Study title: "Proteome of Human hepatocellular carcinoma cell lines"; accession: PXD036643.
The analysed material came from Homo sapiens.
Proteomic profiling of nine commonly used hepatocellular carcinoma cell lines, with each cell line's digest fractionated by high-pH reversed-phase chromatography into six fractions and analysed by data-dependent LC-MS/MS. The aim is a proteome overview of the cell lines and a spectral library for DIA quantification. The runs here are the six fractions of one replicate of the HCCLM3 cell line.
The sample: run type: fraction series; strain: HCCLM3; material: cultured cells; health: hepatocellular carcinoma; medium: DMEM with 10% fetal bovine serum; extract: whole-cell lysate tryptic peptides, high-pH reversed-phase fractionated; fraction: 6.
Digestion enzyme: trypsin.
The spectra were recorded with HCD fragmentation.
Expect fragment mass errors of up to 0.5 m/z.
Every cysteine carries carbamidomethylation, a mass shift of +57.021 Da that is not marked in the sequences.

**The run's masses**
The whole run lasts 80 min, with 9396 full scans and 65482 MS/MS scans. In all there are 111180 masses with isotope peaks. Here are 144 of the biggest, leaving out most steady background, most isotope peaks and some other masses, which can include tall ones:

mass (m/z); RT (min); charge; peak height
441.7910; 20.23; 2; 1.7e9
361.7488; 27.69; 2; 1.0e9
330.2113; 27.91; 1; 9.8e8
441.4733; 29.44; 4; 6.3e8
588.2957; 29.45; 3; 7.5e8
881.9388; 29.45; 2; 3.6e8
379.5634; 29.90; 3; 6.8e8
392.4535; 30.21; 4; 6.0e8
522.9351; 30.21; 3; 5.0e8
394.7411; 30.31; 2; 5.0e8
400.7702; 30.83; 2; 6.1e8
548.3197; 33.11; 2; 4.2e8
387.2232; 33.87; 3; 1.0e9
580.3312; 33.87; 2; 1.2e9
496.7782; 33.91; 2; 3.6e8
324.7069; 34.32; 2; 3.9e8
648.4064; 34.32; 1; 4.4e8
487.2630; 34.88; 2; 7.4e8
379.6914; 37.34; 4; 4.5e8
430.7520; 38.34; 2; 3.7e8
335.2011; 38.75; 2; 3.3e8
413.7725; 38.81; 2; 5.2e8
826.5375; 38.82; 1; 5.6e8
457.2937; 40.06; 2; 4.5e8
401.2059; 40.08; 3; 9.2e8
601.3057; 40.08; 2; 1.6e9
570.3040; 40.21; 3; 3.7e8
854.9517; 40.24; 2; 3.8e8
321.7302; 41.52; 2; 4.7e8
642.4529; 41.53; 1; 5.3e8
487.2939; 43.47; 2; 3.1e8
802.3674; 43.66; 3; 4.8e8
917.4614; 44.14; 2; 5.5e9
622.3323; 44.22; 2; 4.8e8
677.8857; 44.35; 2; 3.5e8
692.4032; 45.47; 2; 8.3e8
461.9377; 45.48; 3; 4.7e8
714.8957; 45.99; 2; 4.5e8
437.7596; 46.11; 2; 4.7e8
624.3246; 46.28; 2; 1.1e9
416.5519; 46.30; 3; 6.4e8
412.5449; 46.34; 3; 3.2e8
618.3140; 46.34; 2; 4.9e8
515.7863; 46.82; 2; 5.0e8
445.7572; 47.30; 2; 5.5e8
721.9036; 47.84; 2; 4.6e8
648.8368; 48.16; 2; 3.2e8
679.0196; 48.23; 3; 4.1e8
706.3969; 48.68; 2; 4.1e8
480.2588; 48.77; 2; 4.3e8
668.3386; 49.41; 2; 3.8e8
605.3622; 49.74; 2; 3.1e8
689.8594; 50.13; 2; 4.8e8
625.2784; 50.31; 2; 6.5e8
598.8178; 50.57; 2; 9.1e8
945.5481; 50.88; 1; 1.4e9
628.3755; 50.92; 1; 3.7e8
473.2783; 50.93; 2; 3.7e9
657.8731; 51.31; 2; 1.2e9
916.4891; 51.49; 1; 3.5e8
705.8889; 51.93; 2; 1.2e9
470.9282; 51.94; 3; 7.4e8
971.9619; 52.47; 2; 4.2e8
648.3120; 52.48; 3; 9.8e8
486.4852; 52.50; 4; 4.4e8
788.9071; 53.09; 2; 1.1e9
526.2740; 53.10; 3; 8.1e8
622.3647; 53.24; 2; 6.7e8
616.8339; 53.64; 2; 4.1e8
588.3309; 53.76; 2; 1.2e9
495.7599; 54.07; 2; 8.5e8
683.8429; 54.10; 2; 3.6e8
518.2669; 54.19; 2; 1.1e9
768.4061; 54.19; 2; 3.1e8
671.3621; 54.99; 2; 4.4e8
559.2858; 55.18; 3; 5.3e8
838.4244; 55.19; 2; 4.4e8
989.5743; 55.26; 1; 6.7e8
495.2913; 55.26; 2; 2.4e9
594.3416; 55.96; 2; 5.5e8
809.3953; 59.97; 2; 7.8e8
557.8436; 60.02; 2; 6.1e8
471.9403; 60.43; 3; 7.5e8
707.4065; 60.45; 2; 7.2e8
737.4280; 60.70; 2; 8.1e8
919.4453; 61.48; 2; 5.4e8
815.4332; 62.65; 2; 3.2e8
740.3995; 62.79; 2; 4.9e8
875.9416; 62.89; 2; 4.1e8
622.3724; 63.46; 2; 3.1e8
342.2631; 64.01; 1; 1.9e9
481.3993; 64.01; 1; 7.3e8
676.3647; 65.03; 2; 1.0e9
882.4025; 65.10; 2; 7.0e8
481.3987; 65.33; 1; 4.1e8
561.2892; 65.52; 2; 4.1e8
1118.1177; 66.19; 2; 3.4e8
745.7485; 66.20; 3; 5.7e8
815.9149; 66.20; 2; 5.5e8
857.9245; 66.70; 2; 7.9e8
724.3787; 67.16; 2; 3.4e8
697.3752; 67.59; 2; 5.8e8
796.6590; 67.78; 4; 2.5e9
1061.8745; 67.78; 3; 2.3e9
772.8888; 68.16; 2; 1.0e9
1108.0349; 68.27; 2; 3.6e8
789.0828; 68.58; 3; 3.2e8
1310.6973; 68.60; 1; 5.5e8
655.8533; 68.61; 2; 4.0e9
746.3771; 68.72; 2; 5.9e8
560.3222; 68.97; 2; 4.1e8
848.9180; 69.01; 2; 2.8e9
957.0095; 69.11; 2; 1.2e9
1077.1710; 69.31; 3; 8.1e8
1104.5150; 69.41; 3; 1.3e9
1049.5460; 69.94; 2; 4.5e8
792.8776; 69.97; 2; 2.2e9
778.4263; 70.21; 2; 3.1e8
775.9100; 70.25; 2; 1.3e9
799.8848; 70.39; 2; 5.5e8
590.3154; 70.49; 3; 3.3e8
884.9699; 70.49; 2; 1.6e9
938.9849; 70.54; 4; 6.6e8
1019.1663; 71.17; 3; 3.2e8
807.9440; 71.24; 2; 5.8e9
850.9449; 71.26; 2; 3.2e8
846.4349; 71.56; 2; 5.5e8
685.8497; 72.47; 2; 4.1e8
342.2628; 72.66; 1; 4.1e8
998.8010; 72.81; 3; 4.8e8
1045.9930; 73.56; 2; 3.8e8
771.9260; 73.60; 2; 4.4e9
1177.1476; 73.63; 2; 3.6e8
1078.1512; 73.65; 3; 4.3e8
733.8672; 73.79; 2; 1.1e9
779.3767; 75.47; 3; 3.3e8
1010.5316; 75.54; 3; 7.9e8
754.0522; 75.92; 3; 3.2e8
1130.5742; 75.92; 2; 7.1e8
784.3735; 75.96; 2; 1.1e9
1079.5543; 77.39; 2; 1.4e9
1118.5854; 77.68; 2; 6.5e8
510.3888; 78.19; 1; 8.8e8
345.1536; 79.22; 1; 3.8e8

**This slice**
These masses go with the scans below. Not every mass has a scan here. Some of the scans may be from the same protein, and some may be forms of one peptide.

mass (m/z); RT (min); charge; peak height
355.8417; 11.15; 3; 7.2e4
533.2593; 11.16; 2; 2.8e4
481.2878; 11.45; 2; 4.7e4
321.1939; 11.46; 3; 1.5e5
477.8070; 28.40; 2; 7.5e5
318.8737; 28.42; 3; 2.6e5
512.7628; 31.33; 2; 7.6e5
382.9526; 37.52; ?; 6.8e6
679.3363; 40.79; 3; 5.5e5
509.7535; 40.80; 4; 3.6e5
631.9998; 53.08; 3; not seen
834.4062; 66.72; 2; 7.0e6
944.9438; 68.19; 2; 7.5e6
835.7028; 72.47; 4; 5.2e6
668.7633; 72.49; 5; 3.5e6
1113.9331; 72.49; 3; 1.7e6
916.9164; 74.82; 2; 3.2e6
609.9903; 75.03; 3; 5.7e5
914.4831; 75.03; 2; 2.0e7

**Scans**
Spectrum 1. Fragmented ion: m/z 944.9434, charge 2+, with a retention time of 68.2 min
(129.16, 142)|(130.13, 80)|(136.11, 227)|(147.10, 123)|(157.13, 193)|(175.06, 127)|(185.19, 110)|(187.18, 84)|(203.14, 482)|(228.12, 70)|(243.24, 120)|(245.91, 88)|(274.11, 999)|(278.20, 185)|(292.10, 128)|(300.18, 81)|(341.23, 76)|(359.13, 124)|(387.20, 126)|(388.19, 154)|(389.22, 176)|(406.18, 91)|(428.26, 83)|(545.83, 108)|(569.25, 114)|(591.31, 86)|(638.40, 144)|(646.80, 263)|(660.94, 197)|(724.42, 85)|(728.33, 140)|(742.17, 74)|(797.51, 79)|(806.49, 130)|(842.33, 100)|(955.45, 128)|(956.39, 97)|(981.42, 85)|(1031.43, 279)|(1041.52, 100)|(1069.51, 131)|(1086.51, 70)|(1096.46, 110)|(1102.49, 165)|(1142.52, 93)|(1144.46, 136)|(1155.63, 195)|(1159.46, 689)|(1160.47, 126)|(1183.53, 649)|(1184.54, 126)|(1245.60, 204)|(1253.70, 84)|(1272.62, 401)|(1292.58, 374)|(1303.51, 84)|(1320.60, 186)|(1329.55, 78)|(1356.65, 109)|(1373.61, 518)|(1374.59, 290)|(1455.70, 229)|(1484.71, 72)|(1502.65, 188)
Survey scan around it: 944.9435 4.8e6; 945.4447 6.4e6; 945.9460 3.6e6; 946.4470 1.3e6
Best match: no confident match

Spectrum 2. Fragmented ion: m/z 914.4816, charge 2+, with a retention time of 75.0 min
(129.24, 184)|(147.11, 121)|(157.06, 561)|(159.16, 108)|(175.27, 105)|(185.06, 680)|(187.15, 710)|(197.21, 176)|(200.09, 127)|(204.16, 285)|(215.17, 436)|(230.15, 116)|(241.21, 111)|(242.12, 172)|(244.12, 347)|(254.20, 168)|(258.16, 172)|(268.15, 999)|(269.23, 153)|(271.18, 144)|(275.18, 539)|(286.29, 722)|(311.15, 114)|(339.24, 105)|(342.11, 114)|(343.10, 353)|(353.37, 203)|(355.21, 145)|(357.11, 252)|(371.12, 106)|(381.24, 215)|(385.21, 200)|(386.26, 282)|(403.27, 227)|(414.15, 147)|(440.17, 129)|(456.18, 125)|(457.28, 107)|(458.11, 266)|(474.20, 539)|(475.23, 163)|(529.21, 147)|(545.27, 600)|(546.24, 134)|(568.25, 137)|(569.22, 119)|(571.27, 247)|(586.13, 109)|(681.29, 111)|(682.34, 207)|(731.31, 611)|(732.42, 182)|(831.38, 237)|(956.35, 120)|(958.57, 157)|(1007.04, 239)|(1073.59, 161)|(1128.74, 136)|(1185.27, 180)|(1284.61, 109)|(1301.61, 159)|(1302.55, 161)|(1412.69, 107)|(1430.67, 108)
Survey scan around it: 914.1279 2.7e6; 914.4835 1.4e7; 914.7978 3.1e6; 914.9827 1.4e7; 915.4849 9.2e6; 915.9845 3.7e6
Best match: ALTLQDLDNIWAAQAGK
Match confidence: secure, 99%
Lower-ranked matches: none
Peak annotations: b3-H2O 268.15; b3 286.29; b2 185.06; y7 731.31; y6 545.27; a2 157.06; y3 275.18; y5 474.20; y2 204.16; y4-NH3 386.26; y4 403.27; b4-H2O 381.24; y4-H2O 385.21; y7 iso1 732.42; a3 or y3-NH3 258.16; y5 iso1 475.23; y12 iso1 1302.55; y10 1073.59; y12 1301.61; y9 958.57; y6 iso1 546.24; y5-H2O 456.18; y1 147.11; y12-NH3 1284.61; W immonium 159.16; y13-NH3 1412.69

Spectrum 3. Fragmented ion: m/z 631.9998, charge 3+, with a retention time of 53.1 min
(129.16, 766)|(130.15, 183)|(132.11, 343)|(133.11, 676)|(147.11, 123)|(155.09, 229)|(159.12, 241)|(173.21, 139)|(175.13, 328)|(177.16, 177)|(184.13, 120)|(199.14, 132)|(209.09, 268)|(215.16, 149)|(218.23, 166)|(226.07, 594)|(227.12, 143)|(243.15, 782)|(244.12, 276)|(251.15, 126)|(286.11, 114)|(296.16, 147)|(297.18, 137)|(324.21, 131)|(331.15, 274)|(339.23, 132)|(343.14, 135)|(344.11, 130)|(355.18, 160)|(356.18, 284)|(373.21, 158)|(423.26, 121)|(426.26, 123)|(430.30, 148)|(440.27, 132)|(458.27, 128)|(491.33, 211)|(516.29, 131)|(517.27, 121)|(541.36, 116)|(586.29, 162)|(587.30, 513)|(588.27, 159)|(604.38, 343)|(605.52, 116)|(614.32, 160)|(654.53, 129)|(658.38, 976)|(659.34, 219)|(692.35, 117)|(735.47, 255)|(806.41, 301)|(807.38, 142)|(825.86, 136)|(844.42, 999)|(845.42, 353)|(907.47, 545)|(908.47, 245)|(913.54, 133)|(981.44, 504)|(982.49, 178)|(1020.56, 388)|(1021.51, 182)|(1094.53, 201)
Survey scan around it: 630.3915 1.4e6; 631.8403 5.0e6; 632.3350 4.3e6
Best match: DKENVTLLHWAAINNR
Match confidence: secure, 99%
Lower-ranked matches: none
Peak annotations: y7 844.42; y6 658.38; b2-H2O 226.07; y5 587.30; y8 981.44; y7 iso1 845.42; y10²⁺ 604.38; y1 175.13; b3-NH3 356.18; W immonium 159.12; y8²⁺ 491.33; y9 1094.53; y8 iso1 982.49; b5 586.29; b3-H2O 355.18; y5 iso1 588.27; b3 373.21; y14²⁺ 825.86; b8 913.54; y4 516.29; b11²⁺ 654.53

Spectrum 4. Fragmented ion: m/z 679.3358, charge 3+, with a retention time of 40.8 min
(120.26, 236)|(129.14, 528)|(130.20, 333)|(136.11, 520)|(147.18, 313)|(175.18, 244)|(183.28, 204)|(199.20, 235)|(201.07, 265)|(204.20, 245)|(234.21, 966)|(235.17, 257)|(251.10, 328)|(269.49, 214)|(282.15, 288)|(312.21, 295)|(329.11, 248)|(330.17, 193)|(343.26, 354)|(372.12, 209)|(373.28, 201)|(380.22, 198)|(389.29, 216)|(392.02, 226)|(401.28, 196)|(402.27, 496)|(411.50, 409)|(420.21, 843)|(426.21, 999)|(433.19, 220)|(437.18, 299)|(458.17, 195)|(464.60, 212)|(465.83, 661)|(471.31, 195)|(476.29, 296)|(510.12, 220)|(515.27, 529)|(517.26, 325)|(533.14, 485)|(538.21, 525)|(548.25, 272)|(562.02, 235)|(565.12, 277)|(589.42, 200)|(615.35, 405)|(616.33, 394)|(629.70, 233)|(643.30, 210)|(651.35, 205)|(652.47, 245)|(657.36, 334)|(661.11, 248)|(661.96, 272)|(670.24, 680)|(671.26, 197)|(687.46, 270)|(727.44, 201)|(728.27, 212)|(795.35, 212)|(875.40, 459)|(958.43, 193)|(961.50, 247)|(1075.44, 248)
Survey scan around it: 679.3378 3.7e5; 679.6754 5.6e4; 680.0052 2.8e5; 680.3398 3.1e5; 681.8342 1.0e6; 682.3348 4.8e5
Best match: KANSHFATAFYQHLADSK
Match confidence: secure, 99%
Lower-ranked matches: none
Peak annotations: y2 234.21; y4 420.21; y6 670.24; y1-H2O 129.14; b5 or b10²⁺ 538.21; Y immonium 136.11; y5 533.14; b6²⁺ 343.26; y1 147.18; b4²⁺ 201.07; b10 1075.44; y8 961.50; y3²⁺ 175.18; F immonium 120.26; b9²⁺ 464.60; y6 iso1 671.26; b4 401.28

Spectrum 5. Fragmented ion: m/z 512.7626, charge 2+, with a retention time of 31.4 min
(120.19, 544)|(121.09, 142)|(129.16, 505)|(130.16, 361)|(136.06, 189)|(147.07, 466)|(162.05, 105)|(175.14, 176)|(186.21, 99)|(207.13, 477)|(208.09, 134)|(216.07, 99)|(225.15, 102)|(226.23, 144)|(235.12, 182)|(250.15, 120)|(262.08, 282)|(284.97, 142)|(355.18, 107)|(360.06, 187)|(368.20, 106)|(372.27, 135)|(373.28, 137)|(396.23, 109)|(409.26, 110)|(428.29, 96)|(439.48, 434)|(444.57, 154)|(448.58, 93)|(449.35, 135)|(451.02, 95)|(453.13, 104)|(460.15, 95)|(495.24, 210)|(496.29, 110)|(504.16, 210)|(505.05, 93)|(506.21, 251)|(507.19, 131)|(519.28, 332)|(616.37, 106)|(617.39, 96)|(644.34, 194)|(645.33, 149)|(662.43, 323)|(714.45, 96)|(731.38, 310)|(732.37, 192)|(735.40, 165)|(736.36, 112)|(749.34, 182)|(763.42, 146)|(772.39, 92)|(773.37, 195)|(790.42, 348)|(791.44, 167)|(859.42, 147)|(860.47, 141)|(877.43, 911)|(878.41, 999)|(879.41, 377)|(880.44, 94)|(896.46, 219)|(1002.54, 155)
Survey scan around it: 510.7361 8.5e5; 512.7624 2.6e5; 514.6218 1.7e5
Best match: FSQRPFDK
Match confidence: secure, 99%
Lower-ranked matches: none
Peak annotations: b7 878.41; y7 877.43; y1-H2O 129.16; a2 207.13; y1 147.07; y7²⁺ 439.48; b7 iso1 879.41; y6 790.42; b4 519.28; y5 662.43; y2 262.08; y4 506.21; y6-NH3 773.37; y5-H2O 644.34; b2 235.12; y6 iso1 791.44; a6 735.40; y7-H2O 859.42; b6 763.42; y3 409.26; b5 616.37; y6-H2O 772.39

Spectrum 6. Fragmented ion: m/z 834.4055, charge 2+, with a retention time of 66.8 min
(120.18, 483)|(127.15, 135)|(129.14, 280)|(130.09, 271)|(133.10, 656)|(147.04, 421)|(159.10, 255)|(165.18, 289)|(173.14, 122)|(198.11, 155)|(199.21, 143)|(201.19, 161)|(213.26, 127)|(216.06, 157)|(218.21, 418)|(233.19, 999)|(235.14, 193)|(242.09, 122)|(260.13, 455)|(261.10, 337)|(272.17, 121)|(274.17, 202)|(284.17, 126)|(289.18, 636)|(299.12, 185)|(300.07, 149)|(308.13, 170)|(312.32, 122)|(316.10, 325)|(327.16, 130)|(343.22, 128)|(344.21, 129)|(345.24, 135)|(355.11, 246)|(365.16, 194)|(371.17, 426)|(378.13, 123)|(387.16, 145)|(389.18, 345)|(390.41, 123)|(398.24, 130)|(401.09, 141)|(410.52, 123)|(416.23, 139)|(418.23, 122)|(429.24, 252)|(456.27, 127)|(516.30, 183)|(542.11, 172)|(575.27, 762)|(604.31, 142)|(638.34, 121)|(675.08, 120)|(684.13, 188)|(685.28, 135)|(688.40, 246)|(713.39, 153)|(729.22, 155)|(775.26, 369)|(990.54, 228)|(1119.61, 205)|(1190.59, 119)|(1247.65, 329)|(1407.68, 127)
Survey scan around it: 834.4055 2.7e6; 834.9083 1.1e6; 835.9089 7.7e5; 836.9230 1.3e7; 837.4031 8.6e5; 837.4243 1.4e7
Best match: LFCGAENTSLWELK
Match confidence: secure, 99%
Lower-ranked matches: none
Peak annotations: a2 233.19; y4 575.27; F immonium 120.18; y2 260.13; y3-H2O 371.17; y1 147.04; y6 or b7-NH3 775.26; y3 389.18; y11 1247.65; y1-H2O 129.14; W immonium 159.10; y5 688.40; y8 990.54; y9 1119.61; y12 1407.68; y2-H2O 242.09; y10 1190.59

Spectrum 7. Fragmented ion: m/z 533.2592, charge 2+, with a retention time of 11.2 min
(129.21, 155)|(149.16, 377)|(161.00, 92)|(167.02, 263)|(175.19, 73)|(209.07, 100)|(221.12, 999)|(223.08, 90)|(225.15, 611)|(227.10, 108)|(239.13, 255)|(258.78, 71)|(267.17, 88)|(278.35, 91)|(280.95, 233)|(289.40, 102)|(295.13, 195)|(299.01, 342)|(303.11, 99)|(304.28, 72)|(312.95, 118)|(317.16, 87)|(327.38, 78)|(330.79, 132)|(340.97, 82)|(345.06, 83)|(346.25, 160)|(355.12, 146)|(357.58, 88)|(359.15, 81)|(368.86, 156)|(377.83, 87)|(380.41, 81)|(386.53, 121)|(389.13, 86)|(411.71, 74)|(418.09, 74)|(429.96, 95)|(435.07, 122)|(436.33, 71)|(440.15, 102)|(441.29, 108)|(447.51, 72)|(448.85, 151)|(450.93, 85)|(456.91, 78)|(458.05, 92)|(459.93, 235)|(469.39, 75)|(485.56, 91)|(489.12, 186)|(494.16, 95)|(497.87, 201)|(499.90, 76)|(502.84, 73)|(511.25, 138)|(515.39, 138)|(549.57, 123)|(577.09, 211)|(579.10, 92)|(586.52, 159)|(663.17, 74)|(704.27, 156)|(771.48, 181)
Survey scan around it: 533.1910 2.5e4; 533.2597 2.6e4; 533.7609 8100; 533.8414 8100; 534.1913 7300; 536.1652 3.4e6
Best match: FFGHHHQR
Match confidence: secure, 99%
Lower-ranked matches: none
Peak annotations: y4 577.09; b2 295.13; b4 489.12; y6 771.48; y3 440.15; y2 303.11; a2 267.17; y1 175.19

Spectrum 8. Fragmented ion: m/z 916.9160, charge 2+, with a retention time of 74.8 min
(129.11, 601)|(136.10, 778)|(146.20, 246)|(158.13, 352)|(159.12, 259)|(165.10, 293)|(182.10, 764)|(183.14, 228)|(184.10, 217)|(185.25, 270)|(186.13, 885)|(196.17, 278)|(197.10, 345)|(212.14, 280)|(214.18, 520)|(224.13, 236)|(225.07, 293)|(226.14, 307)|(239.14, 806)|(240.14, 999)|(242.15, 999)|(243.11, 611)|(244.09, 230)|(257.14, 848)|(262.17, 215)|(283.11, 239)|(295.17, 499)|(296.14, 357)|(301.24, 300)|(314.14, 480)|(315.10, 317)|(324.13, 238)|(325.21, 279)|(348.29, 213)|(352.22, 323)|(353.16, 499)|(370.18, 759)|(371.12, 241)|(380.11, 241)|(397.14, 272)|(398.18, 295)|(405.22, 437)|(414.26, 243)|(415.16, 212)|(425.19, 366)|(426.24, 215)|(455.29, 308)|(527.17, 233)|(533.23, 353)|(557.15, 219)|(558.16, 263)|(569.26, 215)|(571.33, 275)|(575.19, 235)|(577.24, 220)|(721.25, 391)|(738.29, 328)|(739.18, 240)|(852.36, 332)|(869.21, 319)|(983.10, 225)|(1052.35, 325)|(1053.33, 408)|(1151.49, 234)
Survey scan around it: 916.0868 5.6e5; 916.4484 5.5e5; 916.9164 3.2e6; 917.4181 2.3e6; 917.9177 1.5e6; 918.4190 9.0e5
Best match: NAGATCYMNSVIQQLY
Match confidence: secure, 99%
Lower-ranked matches: none
Peak annotations: b2 186.13; Y immonium 136.10; y1 182.10; y2 295.17; b4 314.14; y3-H2O 405.22; b7-NH3 721.25; y4-H2O 533.23; a2 158.13; b7 738.29; b8 869.21; b3-NH3 226.14; b5-NH3 398.18; b3-H2O 225.07; y1-NH3 165.10; b5-H2O 397.14; b6-NH3 558.16; b6 575.19; b11-H2O 1151.49; b6-H2O 557.15; b5 415.16

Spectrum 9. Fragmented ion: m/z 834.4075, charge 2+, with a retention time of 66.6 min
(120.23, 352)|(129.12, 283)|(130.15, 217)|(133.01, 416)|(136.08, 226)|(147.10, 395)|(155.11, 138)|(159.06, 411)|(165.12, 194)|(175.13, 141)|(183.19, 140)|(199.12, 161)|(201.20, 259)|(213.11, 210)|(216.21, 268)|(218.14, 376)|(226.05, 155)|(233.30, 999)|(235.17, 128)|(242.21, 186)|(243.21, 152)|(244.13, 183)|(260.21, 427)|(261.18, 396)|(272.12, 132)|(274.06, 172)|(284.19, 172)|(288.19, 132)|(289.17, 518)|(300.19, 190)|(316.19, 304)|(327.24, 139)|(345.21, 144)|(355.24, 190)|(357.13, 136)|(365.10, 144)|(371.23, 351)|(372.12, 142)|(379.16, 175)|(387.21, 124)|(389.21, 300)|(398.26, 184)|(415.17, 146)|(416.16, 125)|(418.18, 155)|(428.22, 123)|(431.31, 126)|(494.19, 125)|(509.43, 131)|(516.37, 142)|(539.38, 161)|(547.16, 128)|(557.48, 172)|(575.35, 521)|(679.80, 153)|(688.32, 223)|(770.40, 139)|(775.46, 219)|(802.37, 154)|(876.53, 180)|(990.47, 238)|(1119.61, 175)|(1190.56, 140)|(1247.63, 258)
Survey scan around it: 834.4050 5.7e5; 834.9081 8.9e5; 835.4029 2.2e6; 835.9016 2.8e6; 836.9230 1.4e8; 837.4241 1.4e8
Same precursor as scan 6 and at about the same time. The peaks in common include scan 6's y2, y3, y4, y5, y8, y9, y10 and y11.
Best match: LFCGAENTSLWELK
Match confidence: secure, 99%
Lower-ranked matches: none
Peak annotations: a2 233.30; y4 575.35; y2 260.21; W immonium 159.06; y1 147.10; F immonium 120.23; y3-H2O 371.23; y3 389.21; y1-H2O 129.12; y11 1247.63; y8 990.47; y5 688.32; y6 775.46; y2-H2O 242.21; y7 876.53; y9 1119.61; y10 1190.56

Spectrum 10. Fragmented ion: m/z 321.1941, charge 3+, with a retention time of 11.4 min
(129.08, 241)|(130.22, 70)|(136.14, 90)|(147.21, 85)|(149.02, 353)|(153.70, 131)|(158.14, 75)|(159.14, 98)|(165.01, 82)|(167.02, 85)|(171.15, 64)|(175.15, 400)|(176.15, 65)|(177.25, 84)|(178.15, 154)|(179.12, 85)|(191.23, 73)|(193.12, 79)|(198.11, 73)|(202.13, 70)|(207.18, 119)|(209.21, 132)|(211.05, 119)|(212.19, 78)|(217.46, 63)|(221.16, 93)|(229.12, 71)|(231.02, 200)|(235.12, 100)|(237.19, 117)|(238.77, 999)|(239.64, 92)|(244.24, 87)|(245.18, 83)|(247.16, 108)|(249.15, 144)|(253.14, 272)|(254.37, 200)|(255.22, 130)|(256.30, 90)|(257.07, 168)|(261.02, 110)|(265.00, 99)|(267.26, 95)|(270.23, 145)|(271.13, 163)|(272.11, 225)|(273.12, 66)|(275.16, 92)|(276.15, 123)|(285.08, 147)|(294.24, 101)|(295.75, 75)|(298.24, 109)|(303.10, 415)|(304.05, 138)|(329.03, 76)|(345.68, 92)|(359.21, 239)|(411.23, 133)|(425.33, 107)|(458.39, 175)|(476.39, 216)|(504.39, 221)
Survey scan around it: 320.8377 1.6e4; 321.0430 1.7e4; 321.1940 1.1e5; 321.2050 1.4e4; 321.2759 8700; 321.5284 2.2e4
Best match: LRPHVSPR
Match confidence: secure, 99%
Lower-ranked matches: none
Peak annotations: y1 175.15; y3 359.21; y2 272.11; b4 504.39; y4 458.39; b2 270.23; y5²⁺ 298.24; y1-NH3 158.14

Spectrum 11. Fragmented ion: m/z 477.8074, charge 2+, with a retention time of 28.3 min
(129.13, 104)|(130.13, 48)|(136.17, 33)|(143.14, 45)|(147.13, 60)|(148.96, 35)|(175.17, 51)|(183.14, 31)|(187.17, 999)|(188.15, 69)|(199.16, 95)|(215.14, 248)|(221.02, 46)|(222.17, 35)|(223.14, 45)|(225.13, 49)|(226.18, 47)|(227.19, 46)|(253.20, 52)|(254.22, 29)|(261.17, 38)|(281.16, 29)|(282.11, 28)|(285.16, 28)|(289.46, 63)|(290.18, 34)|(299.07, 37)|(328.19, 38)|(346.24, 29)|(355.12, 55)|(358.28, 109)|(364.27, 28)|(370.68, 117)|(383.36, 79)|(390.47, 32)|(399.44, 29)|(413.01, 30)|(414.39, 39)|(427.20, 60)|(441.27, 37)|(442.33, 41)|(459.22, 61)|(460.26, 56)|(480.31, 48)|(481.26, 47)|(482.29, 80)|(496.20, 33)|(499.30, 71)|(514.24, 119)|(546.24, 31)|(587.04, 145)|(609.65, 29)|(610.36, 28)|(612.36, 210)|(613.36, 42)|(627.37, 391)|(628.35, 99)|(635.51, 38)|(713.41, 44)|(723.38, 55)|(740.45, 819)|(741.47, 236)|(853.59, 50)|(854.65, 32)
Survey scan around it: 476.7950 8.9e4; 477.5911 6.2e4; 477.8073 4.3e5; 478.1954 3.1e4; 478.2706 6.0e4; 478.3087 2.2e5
Best match: TLLLRPGGK
Match confidence: secure, 99%
Lower-ranked matches: none
Peak annotations: a2 187.17; y7 740.45; y6 627.37; b2 215.14; y7 iso1 741.47; y5 514.24; y7²⁺ 370.68; y4 358.28; y1-H2O 129.13; y6 iso1 628.35; y1 147.13; y8 853.59; b3 328.19; y3 261.17; b4 441.27; y8 iso1 854.65; y6-NH3 610.36

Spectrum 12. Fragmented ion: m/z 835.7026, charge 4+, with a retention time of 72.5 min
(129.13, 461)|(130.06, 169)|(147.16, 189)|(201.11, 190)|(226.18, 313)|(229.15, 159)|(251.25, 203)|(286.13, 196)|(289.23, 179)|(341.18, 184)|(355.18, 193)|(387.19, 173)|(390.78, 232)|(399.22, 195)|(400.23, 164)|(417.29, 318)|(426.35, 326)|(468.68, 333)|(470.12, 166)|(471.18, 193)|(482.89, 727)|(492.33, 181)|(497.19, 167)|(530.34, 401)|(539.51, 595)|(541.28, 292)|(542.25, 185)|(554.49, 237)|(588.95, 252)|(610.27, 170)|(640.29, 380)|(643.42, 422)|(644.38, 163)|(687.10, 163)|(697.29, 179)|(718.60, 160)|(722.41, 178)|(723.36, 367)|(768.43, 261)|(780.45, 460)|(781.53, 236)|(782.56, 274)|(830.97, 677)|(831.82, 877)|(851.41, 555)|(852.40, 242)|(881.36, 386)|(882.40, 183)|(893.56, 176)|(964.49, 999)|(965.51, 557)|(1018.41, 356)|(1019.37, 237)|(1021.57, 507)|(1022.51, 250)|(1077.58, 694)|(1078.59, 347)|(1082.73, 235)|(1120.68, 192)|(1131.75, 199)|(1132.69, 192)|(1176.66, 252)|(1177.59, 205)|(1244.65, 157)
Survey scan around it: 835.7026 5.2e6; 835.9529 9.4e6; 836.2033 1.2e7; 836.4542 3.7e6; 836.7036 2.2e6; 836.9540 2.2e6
Best match: KLHDEDLLLVEGMSVPKDEAVGALHLIQAAK
Match confidence: secure, 99%
Lower-ranked matches: none
Peak annotations: b8 or y9 964.49; b8²⁺ or y9²⁺ 482.89; b9 1077.58; y16²⁺ 830.97; b9²⁺ 539.51; b7 851.41; y10 1021.57; y1-H2O 129.13; y7 780.45; y6 643.42; y5 530.34; y20²⁺ 1018.41; b9 iso1 1078.59; b7²⁺ 426.35; y4 417.29; y15²⁺ 782.56; b10²⁺ 588.95; b10 1176.66; y10 iso1 1022.51; b7 iso1 852.40; y16³⁺ 554.49; y7 iso1 781.53; y21²⁺ 1082.73; y7²⁺ 390.78; b10 iso1 1177.59; y4-H2O 399.22; y11 1120.68; y2-NH3 201.11; y1 147.16; y3 289.23; y8 893.56; y6 iso1 644.38; y14²⁺ 718.60

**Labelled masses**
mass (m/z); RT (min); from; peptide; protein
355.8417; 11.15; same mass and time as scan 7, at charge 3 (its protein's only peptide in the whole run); FFGHHHQR; ZMYND11 (rests on one peptide)
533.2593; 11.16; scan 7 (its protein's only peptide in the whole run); FFGHHHQR; ZMYND11 (rests on one peptide)
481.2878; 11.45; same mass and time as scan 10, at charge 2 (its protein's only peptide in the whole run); LRPHVSPR; RELB (rests on one peptide)
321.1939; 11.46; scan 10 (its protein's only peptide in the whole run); LRPHVSPR; RELB (rests on one peptide)
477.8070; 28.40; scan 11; TLLLRPGGK; CEBPZ
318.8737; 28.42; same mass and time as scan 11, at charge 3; TLLLRPGGK; CEBPZ
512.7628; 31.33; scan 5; FSQRPFDK; CEBPZ
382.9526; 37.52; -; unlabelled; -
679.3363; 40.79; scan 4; KANSHFATAFYQHLADSK; SERPINC1 of Bos taurus, a contaminant
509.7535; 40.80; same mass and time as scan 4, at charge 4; KANSHFATAFYQHLADSK; SERPINC1 of Bos taurus, a contaminant
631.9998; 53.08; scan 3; DKENVTLLHWAAINNR; ZDHHC17
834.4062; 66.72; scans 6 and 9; LFCGAENTSLWELK; CEBPZ
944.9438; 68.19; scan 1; unlabelled; -
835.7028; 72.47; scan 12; KLHDEDLLLVEGMSVPKDEAVGALHLIQAAK; GNE
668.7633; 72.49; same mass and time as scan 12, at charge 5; KLHDEDLLLVEGMSVPKDEAVGALHLIQAAK; GNE
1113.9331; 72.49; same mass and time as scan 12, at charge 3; KLHDEDLLLVEGMSVPKDEAVGALHLIQAAK; GNE
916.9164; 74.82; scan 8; NAGATCYMNSVIQQLY; USP9X (or a close relative)
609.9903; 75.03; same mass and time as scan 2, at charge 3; ALTLQDLDNIWAAQAGK; USP9X (or a close relative)
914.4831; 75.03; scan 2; ALTLQDLDNIWAAQAGK; USP9X (or a close relative)

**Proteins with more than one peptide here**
- Scans 2 and 8: 2 peptides of Ubiquitin carboxyl-terminal hydrolase 9X (USP9X, Q93008). These scans cover residues 425-441 and 1561-1576 of its 2554 residues. Each could also come from a close relative.
- Scans 5, 6, 9 and 11: 3 peptides of CCAAT/enhancer-binding protein zeta (CEBPZ, Q03701). These scans cover residues 174-182, 307-314 and 704-717 of its 1054 residues.